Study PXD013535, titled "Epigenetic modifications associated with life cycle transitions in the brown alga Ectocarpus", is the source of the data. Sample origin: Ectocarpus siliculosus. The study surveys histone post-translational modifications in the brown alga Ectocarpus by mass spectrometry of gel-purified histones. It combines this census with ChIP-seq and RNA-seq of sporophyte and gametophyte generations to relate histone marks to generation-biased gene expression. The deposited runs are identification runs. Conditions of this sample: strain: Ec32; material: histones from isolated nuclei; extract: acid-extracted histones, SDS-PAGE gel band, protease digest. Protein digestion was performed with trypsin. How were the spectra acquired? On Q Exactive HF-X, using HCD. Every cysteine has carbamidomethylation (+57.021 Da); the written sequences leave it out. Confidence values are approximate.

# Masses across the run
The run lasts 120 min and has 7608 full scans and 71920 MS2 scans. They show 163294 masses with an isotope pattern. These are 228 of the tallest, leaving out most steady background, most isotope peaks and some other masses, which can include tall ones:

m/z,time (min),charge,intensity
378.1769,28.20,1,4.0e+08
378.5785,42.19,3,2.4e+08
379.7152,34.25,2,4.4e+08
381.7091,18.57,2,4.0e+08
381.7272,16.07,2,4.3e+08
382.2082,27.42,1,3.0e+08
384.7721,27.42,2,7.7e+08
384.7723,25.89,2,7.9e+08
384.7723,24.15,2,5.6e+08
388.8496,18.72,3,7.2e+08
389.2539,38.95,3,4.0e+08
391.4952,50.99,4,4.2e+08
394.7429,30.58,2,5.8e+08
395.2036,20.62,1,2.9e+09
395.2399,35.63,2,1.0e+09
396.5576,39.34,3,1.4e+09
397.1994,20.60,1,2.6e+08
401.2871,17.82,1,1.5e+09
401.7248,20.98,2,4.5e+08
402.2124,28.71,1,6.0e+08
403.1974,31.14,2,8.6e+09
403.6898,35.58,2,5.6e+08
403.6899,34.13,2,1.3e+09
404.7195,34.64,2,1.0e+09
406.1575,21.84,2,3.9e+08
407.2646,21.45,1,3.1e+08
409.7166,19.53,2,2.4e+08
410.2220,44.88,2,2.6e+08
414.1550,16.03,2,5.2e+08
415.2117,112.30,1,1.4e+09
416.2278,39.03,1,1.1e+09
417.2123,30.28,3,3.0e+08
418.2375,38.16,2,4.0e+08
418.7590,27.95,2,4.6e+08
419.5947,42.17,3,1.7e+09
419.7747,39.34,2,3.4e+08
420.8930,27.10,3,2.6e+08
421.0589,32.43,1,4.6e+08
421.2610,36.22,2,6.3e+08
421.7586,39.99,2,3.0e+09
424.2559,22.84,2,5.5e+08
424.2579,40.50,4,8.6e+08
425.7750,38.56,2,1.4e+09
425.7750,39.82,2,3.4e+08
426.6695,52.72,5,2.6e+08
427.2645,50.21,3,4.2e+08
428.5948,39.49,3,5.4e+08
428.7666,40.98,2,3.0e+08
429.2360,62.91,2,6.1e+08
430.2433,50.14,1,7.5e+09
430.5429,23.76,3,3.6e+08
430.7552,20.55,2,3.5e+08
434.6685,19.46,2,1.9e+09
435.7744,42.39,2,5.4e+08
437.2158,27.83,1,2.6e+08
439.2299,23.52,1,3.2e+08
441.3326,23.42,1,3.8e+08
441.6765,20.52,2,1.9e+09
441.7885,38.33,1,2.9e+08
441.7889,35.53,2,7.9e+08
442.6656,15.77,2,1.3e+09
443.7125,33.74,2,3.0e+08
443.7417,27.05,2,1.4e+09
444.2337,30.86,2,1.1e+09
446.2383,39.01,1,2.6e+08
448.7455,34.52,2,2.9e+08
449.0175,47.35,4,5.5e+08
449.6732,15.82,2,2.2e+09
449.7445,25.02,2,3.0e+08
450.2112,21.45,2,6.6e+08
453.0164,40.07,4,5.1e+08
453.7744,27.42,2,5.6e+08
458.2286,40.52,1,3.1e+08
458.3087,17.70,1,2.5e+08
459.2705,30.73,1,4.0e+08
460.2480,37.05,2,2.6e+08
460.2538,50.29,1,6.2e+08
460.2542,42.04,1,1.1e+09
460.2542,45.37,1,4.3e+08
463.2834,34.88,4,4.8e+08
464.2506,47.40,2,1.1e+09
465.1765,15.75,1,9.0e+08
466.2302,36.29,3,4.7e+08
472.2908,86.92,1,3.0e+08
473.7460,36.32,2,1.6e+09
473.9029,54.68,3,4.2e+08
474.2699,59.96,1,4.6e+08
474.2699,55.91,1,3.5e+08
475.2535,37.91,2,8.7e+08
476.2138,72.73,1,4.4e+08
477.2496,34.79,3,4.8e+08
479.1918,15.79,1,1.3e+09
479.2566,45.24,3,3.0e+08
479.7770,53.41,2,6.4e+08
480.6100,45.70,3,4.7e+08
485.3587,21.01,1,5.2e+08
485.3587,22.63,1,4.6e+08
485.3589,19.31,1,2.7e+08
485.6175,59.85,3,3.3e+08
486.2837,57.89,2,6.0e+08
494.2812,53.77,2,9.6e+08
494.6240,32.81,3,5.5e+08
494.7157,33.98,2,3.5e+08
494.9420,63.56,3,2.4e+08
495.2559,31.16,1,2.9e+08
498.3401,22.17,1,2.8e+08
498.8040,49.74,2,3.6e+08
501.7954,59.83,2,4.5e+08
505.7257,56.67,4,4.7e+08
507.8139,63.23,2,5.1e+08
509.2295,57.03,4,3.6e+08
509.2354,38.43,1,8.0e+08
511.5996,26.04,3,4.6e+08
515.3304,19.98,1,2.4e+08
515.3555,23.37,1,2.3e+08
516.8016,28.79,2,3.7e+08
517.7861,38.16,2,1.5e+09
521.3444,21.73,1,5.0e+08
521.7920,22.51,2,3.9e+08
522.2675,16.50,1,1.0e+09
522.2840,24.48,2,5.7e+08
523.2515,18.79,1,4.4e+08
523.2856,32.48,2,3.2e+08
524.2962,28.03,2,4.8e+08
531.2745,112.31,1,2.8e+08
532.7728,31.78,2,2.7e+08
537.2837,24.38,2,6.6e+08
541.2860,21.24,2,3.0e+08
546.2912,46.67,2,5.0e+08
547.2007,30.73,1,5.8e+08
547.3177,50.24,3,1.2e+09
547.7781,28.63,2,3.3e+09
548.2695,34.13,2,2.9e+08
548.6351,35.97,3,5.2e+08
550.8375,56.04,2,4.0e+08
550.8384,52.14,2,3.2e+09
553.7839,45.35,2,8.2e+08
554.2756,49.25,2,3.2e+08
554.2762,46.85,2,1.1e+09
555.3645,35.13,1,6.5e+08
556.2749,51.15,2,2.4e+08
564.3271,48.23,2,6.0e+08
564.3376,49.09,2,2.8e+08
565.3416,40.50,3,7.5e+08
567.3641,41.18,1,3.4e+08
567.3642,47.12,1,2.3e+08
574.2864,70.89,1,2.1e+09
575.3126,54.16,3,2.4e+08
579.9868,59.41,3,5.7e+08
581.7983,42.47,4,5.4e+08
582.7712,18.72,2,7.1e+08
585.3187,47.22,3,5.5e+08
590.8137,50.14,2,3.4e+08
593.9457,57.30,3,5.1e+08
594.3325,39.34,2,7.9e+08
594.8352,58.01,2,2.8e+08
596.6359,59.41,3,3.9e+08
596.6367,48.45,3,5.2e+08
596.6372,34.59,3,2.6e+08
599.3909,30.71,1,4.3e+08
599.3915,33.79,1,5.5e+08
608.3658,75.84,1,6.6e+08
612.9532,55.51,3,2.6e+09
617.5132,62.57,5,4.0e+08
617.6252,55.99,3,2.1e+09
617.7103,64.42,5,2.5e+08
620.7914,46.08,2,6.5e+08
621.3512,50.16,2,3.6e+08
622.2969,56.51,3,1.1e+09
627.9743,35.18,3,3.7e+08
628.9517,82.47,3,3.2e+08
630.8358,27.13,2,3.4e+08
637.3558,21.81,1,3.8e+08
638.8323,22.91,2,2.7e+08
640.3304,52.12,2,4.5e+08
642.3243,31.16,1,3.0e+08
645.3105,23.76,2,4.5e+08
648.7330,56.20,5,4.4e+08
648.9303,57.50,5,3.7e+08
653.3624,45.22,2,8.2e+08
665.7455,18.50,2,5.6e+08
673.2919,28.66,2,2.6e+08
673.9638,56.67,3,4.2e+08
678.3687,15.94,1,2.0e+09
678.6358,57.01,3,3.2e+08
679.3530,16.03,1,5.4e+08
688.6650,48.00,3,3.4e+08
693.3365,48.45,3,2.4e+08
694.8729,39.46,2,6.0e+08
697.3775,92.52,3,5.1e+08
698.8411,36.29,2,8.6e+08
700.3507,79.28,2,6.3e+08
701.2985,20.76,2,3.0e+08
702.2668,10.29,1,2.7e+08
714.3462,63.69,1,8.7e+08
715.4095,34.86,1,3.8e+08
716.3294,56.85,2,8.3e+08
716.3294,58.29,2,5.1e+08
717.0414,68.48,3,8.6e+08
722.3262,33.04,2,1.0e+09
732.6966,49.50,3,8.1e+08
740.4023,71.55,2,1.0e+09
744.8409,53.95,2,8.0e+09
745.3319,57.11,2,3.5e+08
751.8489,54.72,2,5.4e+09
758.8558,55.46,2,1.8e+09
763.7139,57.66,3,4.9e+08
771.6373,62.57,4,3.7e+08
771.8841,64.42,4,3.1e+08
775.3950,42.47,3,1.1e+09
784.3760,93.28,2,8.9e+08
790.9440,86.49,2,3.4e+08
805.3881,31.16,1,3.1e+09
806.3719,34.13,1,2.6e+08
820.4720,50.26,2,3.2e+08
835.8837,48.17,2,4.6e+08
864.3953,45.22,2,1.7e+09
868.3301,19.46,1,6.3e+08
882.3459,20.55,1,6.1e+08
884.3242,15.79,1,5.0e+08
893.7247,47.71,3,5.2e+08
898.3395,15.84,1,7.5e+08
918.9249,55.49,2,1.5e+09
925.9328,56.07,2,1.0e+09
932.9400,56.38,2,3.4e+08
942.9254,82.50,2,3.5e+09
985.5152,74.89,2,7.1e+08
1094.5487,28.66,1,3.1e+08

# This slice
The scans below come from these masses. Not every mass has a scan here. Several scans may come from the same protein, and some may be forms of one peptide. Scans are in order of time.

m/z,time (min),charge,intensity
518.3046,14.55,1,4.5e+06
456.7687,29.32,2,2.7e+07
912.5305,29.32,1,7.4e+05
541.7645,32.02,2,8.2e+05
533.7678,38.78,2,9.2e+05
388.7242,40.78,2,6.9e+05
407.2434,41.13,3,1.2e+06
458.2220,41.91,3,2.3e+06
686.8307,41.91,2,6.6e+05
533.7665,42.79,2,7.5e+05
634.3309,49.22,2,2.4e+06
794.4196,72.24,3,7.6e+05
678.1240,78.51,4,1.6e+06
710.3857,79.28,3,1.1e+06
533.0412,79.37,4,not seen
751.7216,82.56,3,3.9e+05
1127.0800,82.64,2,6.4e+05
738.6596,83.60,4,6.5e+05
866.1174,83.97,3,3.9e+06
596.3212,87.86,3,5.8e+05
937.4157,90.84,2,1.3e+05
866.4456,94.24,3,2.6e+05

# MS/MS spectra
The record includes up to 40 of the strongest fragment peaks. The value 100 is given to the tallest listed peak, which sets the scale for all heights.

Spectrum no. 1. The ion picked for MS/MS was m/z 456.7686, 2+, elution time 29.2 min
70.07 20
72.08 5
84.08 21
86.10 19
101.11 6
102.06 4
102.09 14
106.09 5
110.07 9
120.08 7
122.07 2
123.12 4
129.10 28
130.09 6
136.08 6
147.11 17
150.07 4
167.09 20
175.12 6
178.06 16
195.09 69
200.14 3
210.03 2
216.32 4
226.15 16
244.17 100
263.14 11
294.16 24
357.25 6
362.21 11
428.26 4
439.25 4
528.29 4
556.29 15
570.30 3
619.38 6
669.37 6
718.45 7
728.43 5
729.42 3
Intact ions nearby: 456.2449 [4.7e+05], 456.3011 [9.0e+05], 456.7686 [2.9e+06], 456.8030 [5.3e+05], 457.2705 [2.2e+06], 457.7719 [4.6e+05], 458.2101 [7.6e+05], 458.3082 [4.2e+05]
Ions assigned:
y1	147.11
y2	244.17
y3	357.25
y5	619.38
y6	718.45
y7(2+)	428.26
b2	195.09
b3	294.16
b5	556.29
b6	669.37
y1-18	129.10
y1-17	130.09
y2-18	226.15
a2	167.09
a5	528.29
internal VY	263.14
internal VYV	362.21
imm P	70.07
imm V	72.08
imm K-17	84.08
imm L/I	86.10
imm K	101.11
imm H	110.07
imm Y	136.08
Best match: GHVYVLPK, 99%
Protein: Adenosylhomocysteinase (SAH1, D7G8Q4)

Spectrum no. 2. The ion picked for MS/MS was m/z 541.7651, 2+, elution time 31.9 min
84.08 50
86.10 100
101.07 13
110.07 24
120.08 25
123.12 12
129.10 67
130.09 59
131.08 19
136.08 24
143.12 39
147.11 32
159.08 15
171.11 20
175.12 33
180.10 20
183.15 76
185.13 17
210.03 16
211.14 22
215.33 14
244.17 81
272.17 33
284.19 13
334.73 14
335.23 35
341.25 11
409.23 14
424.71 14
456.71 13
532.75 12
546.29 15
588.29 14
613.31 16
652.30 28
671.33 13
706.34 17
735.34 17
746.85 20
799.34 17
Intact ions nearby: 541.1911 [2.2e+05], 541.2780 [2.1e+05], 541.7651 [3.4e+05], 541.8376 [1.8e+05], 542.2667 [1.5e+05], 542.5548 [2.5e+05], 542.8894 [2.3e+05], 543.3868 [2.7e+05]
Ions assigned:
y1	147.11
y6	652.30
y7	799.34
y8(2+)	456.71
b2	171.11
b3	284.19
y1-18	129.10
y1-17	130.09
y7-64	735.34
y8-64(2+)	424.71
a2	143.12
imm K-17	84.08
imm L/I	86.10
Best match: GIIM[Oxidation]ATDM[Oxidation]AK, 90%
Protein: Adenosylhomocysteinase (SAH1, D7G8Q4)

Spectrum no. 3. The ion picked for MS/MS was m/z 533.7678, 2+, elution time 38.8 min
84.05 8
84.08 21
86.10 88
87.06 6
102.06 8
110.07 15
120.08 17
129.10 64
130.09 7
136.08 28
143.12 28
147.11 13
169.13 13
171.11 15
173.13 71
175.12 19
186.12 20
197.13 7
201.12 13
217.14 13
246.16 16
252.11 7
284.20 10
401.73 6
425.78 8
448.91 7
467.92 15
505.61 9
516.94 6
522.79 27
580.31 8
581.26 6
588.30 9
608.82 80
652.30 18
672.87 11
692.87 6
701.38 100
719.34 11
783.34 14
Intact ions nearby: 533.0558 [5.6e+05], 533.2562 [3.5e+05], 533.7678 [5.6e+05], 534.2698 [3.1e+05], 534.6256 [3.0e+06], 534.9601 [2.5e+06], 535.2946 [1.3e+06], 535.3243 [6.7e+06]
Relative to scan 2, this peptide measures about 15.99 Da lighter. Recurring here: that scan's b2, b3, y1 and y6. Shifted by that mass: that scan's y7 to 783.34.
Ions assigned:
y1	147.11
y5	581.26
y6	652.30
y7	783.34
b2	171.11
b3	284.20
y1-18	129.10
y1-17	130.09
y2-17	201.12
y6-64	588.30
y7-64	719.34
a2	143.12
imm K-17	84.08
imm L/I	86.10
Best match: GIIMATDM[Oxidation]AK, 99%
Protein: Adenosylhomocysteinase (SAH1, D7G8Q4)

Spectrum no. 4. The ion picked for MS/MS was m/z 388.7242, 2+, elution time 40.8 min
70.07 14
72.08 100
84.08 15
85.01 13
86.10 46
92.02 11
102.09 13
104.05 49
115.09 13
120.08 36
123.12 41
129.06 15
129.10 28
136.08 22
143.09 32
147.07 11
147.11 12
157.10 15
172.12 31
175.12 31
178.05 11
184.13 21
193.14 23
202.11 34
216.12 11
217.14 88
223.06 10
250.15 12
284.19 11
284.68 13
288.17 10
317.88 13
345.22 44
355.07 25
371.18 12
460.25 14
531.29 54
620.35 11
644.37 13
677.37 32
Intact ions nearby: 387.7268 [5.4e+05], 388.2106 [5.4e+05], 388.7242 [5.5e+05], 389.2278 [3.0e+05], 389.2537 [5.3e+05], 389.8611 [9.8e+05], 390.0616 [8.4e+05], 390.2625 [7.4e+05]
Ions assigned:
y1	175.12
y5	620.35
y6	677.37
b2	157.10
a2	129.10
imm V	72.08
imm L/I	86.10
imm F	120.08
Best match: VGGFQLR, 70% or VGNIFAR, 20%
Protein: Ca2+/calmodulin-dependent protein kinase II (Esi_0181_0058, D8LGW1), if the peptide is right

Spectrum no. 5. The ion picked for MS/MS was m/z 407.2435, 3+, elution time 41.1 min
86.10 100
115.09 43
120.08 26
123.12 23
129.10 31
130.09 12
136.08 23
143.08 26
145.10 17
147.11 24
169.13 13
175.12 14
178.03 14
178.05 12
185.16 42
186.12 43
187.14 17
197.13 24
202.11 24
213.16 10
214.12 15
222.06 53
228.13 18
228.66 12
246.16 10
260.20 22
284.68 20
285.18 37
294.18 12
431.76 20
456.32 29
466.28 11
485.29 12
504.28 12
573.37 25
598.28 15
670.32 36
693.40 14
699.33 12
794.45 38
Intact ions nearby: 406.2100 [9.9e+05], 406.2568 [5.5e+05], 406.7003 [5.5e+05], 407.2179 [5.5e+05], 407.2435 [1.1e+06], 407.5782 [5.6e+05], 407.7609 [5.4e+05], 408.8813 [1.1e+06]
Ions assigned:
y1	147.11
y3	466.28
y5	693.40
y6	794.45
y8(2+)	504.28
b2	213.16
y1-18	129.10
y1-17	130.09
a2	185.16
imm L/I	86.10
imm Y	136.08
Best match: VLNVTNIYRK, 99%
Protein: SnoaL-like domain-containing protein (Esi_0048_0085, D7G2P0)

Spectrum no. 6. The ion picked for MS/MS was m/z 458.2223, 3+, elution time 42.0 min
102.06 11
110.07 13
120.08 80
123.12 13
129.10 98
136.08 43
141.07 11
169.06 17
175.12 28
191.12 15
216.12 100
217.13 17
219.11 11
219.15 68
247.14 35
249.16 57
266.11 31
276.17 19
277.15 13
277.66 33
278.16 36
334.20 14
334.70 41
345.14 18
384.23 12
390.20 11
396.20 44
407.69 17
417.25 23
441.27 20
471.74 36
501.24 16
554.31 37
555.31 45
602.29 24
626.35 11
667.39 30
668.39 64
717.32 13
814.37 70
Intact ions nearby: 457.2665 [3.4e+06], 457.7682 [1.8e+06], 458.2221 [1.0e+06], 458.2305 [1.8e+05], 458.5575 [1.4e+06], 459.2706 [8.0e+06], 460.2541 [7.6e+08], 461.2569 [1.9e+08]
Ions assigned:
y3	501.24
y4	602.29
y5	717.32
y6	814.37
y6(2+)	407.69
y7(2+)	471.74
y9(3+)	396.20
b2-18	169.06
b3-18	266.11
a1	102.06
imm F	120.08
imm Y	136.08
Best match: EGPFKPDTYRY, 99%
Protein: Adenosylhomocysteinase (SAH1, D7G8Q4)

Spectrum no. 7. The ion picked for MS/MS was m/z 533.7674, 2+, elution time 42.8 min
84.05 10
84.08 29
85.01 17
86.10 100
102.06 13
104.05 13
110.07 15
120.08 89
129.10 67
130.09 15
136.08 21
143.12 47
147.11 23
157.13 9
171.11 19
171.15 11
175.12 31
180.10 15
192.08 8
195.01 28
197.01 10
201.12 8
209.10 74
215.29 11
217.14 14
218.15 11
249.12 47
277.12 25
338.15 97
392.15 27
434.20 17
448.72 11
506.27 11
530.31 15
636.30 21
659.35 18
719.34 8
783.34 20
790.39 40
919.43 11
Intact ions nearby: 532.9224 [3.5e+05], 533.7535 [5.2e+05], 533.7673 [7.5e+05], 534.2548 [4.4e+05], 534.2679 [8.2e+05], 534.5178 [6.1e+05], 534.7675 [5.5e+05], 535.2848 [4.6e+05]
Same precursor as scan 3, but 4 min later. A modification may sit on another residue here, which would move the fragments between the two sites. The peaks in common include scan 3's b2, y1 and y7.
Ions assigned:
y1	147.11
y2	218.15
y6	636.30
y7	783.34
y8(2+)	448.72
b2	171.11
y1-18	129.10
y1-17	130.09
y2-17	201.12
y7-64	719.34
a2	143.12
imm K-17	84.08
imm L/I	86.10
imm M	104.05
Best match: GIIM[Oxidation]ATDMAK, 99%
Protein: Adenosylhomocysteinase (SAH1, D7G8Q4)
Likely interfering peptide: FEMEQNLR/2 at m/z 533.75, with y1 175.12, b2 277.12, y4 530.31, y5 659.35, y6 790.39, y7 919.43

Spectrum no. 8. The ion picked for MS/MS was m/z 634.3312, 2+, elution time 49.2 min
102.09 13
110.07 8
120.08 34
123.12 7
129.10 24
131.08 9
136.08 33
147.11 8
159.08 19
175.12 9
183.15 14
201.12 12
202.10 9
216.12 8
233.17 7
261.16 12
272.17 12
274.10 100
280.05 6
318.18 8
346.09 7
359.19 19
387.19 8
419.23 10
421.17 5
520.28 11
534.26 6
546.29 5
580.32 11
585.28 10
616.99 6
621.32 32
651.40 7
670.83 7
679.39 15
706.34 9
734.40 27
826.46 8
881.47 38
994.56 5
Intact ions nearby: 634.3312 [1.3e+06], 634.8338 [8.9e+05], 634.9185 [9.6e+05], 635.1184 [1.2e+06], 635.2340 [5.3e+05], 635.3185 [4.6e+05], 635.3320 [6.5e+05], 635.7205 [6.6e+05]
Ions assigned:
y1	147.11
y2	261.16
y3	318.18
y4	419.23
y5	520.28
y6	621.32
y7	734.40
y8	881.47
y9	994.56
b2	159.08
b3	274.10
b4	387.19
b5	534.26
y1-18	129.10
y7-17(2+)	359.19
y10-18(2+)	546.29
a2	131.08
imm F	120.08
Best match: TGDIFITTTGNK, 99%
Protein: Adenosylhomocysteinase (SAH1, D7G8Q4)

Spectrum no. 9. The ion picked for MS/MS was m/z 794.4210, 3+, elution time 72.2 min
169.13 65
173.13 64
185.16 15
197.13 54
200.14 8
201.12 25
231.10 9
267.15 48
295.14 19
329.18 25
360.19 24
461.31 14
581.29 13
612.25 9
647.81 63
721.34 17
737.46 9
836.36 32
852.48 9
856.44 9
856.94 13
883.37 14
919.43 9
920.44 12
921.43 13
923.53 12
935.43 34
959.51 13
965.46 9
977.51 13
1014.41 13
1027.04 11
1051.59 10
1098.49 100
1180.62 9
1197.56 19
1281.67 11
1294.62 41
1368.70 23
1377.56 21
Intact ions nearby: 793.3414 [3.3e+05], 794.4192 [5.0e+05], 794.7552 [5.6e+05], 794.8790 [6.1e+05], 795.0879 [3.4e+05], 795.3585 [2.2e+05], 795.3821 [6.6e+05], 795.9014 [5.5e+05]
Ions assigned:
y4	461.31
y6	737.46
y7	852.48
y9	1051.59
y10	1180.62
y11	1281.67
y12	1368.70
y15(2+)	856.44
y17(2+)	977.51
y18(2+)	1027.04
b2	201.12
b3	329.18
a2	173.13
y15(2+)+i	856.94
Best match: SLQVELTELSTEQADYISVKK, 99%
Protein: Adenosylhomocysteinase (SAH1, D7G8Q4)

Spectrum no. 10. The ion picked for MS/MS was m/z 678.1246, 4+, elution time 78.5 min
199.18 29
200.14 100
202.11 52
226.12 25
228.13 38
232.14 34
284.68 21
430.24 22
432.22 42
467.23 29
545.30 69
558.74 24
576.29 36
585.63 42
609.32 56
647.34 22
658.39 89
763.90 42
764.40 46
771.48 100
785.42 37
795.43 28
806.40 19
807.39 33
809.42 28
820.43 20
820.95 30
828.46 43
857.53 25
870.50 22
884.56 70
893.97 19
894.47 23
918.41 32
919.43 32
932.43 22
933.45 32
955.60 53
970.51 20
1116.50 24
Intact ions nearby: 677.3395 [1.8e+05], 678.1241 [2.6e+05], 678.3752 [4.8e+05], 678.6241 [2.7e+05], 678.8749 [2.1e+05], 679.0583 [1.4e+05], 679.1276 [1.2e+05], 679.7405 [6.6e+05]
Ions assigned:
y2	232.14
y4	432.22
y5	545.30
y6	658.39
y7	771.48
y8	884.56
y9	955.60
y14(2+)	763.90
y15(2+)	820.43
y16(2+)	893.97
y21(3+)	785.42
b2	228.13
b7	795.43
b14(2+)	809.42
b15(3+)	585.63
b16(3+)	609.32
a2	200.14
internal PQ	226.12
y14(2+)+i	764.40
y16(2+)+i	894.47
Best match: NIKPQVDKFIFDDGHAIILLAEGR, 99%
Protein: Adenosylhomocysteinase (SAH1, D7G8Q4)

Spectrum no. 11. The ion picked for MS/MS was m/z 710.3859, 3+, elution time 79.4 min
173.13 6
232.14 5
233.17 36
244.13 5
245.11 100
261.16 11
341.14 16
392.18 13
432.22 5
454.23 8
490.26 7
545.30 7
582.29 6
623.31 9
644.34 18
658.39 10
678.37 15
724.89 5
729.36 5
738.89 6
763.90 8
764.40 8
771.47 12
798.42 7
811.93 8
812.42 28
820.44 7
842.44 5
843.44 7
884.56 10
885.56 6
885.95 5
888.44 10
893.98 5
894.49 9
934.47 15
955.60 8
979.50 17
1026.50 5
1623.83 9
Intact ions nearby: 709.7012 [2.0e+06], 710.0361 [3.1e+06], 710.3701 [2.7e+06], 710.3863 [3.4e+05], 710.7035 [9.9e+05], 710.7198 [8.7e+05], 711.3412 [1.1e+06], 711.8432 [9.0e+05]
Compared with scan 10, this peptide measures about 580.33 Da lighter. Recurring here: that scan's y5, y6, y7, y8, y9, y14(2+), y15(2+) and y16(2+).
Ions assigned:
y2	232.14
y4	432.22
y5	545.30
y6	658.39
y7	771.47
y8	884.56
y9	955.60
y14(2+)	763.90
y15(2+)	820.44
y16(2+)	893.98
b4	490.26
y15-17(2+)	811.93
y14(2+)+i	764.40
Best match: VDKFIFDDGHAIILLAEGR, 99%
Protein: Adenosylhomocysteinase (SAH1, D7G8Q4)

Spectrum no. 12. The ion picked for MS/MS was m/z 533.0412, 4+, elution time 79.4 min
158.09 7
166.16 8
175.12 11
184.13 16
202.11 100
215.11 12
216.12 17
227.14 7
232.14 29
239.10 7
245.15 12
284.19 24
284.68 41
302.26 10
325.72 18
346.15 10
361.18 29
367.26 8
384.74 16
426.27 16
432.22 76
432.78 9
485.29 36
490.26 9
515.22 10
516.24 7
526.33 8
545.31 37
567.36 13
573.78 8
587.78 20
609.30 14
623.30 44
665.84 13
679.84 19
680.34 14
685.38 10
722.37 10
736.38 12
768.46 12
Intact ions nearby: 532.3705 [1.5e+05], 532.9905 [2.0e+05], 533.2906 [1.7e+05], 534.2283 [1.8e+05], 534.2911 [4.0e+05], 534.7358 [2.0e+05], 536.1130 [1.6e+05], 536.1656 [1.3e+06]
The same neutral mass as scan 11, at another charge and at about the same time. Shared peaks include that scan's b4, y2, y4 and y5.
Ions assigned:
y1	175.12
y2	232.14
y3	361.18
y4	432.22
y5	545.31
b4	490.26
b10(2+)	587.78
b11(2+)	623.30
b12(2+)	679.84
b13(2+)	736.38
y1-17	158.09
y2-17	215.11
Best match: VDKFIFDDGHAIILLAEGR, 99%
Protein: Adenosylhomocysteinase (SAH1, D7G8Q4)

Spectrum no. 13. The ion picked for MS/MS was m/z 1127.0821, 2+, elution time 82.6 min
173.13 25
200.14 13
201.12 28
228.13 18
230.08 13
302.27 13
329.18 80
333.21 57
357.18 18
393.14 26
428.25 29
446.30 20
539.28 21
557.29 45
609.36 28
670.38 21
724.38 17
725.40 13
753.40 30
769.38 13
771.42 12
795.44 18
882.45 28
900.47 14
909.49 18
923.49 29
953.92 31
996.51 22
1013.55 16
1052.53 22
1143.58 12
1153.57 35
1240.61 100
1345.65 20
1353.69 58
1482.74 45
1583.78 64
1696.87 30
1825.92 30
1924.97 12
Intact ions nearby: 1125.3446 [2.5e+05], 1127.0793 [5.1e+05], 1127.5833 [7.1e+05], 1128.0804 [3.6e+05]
Relative to scan 9, the neutral mass is about 128.09 Da lighter. Recurring here: that scan's b2 and b3. Moved by the same mass: that scan's y4 to 333.21 (y3 here), y6 to 609.36 (y5 here), y7 to 724.38 (y6 here), y9 to 923.49 (y8 here), y10 to 1052.53 (y9 here).
Ions assigned:
y3	333.21
y4	446.30
y5	609.36
y6	724.38
y7	795.44
y8	923.49
y9	1052.53
y10	1153.57
y11	1240.61
y12	1353.69
y13	1482.74
y14	1583.78
y15	1696.87
y16	1825.92
y17	1924.97
b2	201.12
b3	329.18
b4	428.25
b5	557.29
b6	670.38
b7	771.42
b8	900.47
b9	1013.55
b5-18	539.28
b8-18	882.45
a2	173.13
internal QV-28	200.14
internal QV	228.13
internal QVE	357.18
Best match: SLQVELTELSTEQADYISVK, 99%
Protein: Adenosylhomocysteinase (SAH1, D7G8Q4)

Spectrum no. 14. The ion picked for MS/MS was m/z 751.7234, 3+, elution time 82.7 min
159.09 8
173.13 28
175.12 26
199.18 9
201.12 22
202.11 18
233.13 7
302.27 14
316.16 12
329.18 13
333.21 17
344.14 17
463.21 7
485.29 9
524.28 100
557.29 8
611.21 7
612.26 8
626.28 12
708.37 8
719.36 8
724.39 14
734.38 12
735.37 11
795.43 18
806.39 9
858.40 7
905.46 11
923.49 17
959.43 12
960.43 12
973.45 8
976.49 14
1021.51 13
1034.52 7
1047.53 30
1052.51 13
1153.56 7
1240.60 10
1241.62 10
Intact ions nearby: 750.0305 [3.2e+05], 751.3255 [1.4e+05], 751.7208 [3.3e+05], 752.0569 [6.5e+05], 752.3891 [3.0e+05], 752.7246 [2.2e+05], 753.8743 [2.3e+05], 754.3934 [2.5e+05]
The same neutral mass as scan 13, in a different charge state and at about the same time. Shared peaks include that scan's b2, b3, b5, y3, y6, y7, y8 and y11.
Ions assigned:
y3	333.21
y6	724.39
y7	795.43
y8	923.49
y11	1240.60
b2	201.12
b3	329.18
b5	557.29
y9-18	1034.52
a2	173.13
y11+i	1241.62
Best match: SLQVELTELSTEQADYISVK, 99%
Protein: Adenosylhomocysteinase (SAH1, D7G8Q4)

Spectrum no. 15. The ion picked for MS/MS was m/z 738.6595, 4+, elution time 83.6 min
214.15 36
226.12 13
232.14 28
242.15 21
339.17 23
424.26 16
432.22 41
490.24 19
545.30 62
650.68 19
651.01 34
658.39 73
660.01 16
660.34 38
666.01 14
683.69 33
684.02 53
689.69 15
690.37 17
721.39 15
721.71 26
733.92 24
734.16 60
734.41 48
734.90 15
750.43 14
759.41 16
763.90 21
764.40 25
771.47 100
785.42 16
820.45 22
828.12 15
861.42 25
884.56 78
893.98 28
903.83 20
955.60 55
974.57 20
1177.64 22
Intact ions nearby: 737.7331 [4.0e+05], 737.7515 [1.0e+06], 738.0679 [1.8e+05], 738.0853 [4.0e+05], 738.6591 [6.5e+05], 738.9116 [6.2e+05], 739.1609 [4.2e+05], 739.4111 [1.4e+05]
Ions assigned:
y2	232.14
y4	432.22
y5	545.30
y6	658.39
y7	771.47
y8	884.56
y9	955.60
y13(2+)	690.37
y14(2+)	763.90
y15(2+)	820.45
y16(2+)	893.98
y21(2+)	1177.64
y21(3+)	785.42
y22(3+)	828.12
y24(3+)	903.83
b2	242.15
b17(3+)	666.01
b18(3+)	689.69
b3-17	339.17
a2	214.15
parent-18(4+)	733.92
parent-17(4+)	734.16
internal PQ	226.12
parent-17(4+)+i	734.41
y14(2+)+i	764.40
Best match: QLNIKPQVDKFIFDDGHAIILLAEGR at M+1, 98%
Protein: Adenosylhomocysteinase (SAH1, D7G8Q4)

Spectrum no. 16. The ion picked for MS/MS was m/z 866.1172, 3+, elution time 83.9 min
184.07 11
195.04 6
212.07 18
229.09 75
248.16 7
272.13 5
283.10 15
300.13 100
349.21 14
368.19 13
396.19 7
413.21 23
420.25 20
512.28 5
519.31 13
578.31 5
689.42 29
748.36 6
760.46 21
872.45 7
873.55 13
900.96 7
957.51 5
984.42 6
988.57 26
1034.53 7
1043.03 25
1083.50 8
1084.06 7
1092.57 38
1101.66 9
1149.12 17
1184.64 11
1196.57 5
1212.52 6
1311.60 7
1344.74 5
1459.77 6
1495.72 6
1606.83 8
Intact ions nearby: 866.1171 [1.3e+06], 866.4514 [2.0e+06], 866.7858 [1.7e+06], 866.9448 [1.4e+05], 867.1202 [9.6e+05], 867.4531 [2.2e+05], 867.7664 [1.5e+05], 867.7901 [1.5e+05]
Ions assigned:
y2	248.16
y3	349.21
y4	420.25
y5	519.31
y7	689.42
y8	760.46
y9	873.55
y10	988.57
y11	1101.66
y13	1344.74
y14	1459.77
y15	1606.83
y16(2+)	872.45
y17(2+)	900.96
y18(2+)	957.51
y20(2+)	1043.03
y21(2+)	1092.57
y22(2+)	1149.12
y23(2+)	1184.64
b2	229.09
b3	300.13
b4	413.21
b5	512.28
y20-17(2+)	1034.53
y21-17(2+)	1084.06
b2-17	212.07
b3-17	283.10
b4-17	396.19
a3	272.13
Best match: NNAIVGNIGHFDNEIDLAGLVATTK, 99%
Protein: Adenosylhomocysteinase (SAH1, D7G8Q4)

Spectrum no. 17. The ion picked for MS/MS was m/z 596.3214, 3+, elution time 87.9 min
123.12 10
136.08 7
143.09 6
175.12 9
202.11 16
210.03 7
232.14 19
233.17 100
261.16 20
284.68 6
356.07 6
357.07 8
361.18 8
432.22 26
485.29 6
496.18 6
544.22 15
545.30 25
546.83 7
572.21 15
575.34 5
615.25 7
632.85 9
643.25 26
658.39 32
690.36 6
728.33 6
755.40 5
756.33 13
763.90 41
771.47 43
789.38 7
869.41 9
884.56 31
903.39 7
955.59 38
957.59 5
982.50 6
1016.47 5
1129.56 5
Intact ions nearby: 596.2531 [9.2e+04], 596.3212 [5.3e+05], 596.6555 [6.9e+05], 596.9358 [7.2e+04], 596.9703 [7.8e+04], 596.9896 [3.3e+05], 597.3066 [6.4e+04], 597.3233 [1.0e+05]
Relative to scan 12, this peptide measures about 342.19 Da lighter. Shared peaks include scan 12's y1, y2, y3, y4 and y5.
Ions assigned:
y1	175.12
y2	232.14
y3	361.18
y4	432.22
y5	545.30
y6	658.39
y7	771.47
y8	884.56
y9	955.59
y10(2+)	546.83
y11(2+)	575.34
y12(2+)	632.85
y13(2+)	690.36
y14(2+)	763.90
b2	261.16
b8	903.39
b9	1016.47
b10	1129.56
a2	233.17
Best match: FIFDDGHAIILLAEGR, 99%
Protein: Adenosylhomocysteinase (SAH1, D7G8Q4)

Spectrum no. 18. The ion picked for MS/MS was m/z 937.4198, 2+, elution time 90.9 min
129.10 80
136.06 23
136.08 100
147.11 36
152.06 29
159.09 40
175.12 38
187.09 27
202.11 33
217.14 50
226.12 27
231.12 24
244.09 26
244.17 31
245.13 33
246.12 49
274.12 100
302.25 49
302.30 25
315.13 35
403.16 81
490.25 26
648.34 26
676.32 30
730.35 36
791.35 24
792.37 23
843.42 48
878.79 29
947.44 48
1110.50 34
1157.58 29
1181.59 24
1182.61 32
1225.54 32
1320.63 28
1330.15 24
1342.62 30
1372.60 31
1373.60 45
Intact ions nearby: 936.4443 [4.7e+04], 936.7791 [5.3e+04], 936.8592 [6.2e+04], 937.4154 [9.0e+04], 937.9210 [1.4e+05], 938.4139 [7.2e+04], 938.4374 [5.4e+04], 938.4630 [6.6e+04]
Ions assigned:
y1	147.11
y4	490.25
y5	676.32
y6	791.35
y8	947.44
y9	1110.50
y10	1225.54
y11	1372.60
b2	274.12
b3	403.16
y1-18	129.10
a2	246.12
imm Y	136.08
imm W	159.09
y11+i	1373.60
Best match: SWEVFDYGVDWDEVK, 99%
Protein: Trehalose 6-phosphate synthase, family GT20 / Trehalose 6-phosphate phosphatase (TPS, D7FT10)

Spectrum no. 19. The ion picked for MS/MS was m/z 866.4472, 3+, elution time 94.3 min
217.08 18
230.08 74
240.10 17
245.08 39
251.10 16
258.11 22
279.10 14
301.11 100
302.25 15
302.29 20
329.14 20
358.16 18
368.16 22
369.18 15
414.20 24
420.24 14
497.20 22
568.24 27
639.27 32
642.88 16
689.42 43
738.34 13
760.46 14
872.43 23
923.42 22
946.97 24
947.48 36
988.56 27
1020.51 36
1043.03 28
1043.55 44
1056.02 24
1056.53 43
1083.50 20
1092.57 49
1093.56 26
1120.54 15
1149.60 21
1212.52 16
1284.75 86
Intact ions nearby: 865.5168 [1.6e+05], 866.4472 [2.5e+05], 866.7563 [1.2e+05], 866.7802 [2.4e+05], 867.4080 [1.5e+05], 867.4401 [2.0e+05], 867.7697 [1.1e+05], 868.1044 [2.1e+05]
Ions assigned:
y4	420.24
y7	689.42
y8	760.46
y10	988.56
y20(2+)	1043.03
y21(2+)	1092.57
b2	230.08
b3	301.11
b4	414.20
b11-18	1120.54
internal EID	358.16
Best match: NN[Deamidated]AIVGNIGHFDNEIDLAGLVATTK, 45% or N[Deamidated]NAIVGNIGHFDNEIDLAGLVATTK, 45%
Protein: Adenosylhomocysteinase (SAH1, D7G8Q4)

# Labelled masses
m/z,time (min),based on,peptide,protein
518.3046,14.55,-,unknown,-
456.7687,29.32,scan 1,GHVYVLPK,SAH1
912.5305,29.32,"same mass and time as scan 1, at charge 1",GHVYVLPK,SAH1
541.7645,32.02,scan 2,GIIM[Oxidation]ATDM[Oxidation]AK,SAH1
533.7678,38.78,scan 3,GIIMATDM[Oxidation]AK,SAH1
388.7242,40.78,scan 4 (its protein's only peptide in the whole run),VGGFQLR (uncertain),"Ca2+/calmodulin-dependent protein kinase II (D8LGW1), if the peptide is right (rests on one peptide)"
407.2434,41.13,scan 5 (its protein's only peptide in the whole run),VLNVTNIYRK,SnoaL-like domain-containing protein (D7G2P0) (rests on one peptide)
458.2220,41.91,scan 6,EGPFKPDTYRY,SAH1
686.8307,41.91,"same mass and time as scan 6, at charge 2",EGPFKPDTYRY,SAH1
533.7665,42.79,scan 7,GIIM[Oxidation]ATDMAK,SAH1
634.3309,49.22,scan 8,TGDIFITTTGNK,SAH1
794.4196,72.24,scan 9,SLQVELTELSTEQADYISVKK,SAH1
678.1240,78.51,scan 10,NIKPQVDKFIFDDGHAIILLAEGR,SAH1
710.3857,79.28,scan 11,VDKFIFDDGHAIILLAEGR,SAH1
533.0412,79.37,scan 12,VDKFIFDDGHAIILLAEGR,SAH1
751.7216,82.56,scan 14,SLQVELTELSTEQADYISVK,SAH1
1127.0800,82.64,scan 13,SLQVELTELSTEQADYISVK,SAH1
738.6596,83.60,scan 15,QLNIKPQVDKFIFDDGHAIILLAEGR at M+1,SAH1
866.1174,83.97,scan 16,NNAIVGNIGHFDNEIDLAGLVATTK,SAH1
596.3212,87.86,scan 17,FIFDDGHAIILLAEGR,SAH1
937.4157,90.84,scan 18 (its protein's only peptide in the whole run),SWEVFDYGVDWDEVK,TPS (rests on one peptide)
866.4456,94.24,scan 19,NN[Deamidated]AIVGNIGHFDNEIDLAGLVATTK (site uncertain),SAH1

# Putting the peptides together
- Scans 1, 2, 3, 6, 7, 8, 9, 10, 11, 12, 13, 14, 15, 16, 17 and 19: 11 peptides of Adenosylhomocysteinase (SAH1, D7G8Q4). These scans cover residues 313-334, 337-387, 428-435 and 448-479 of its 479 residues.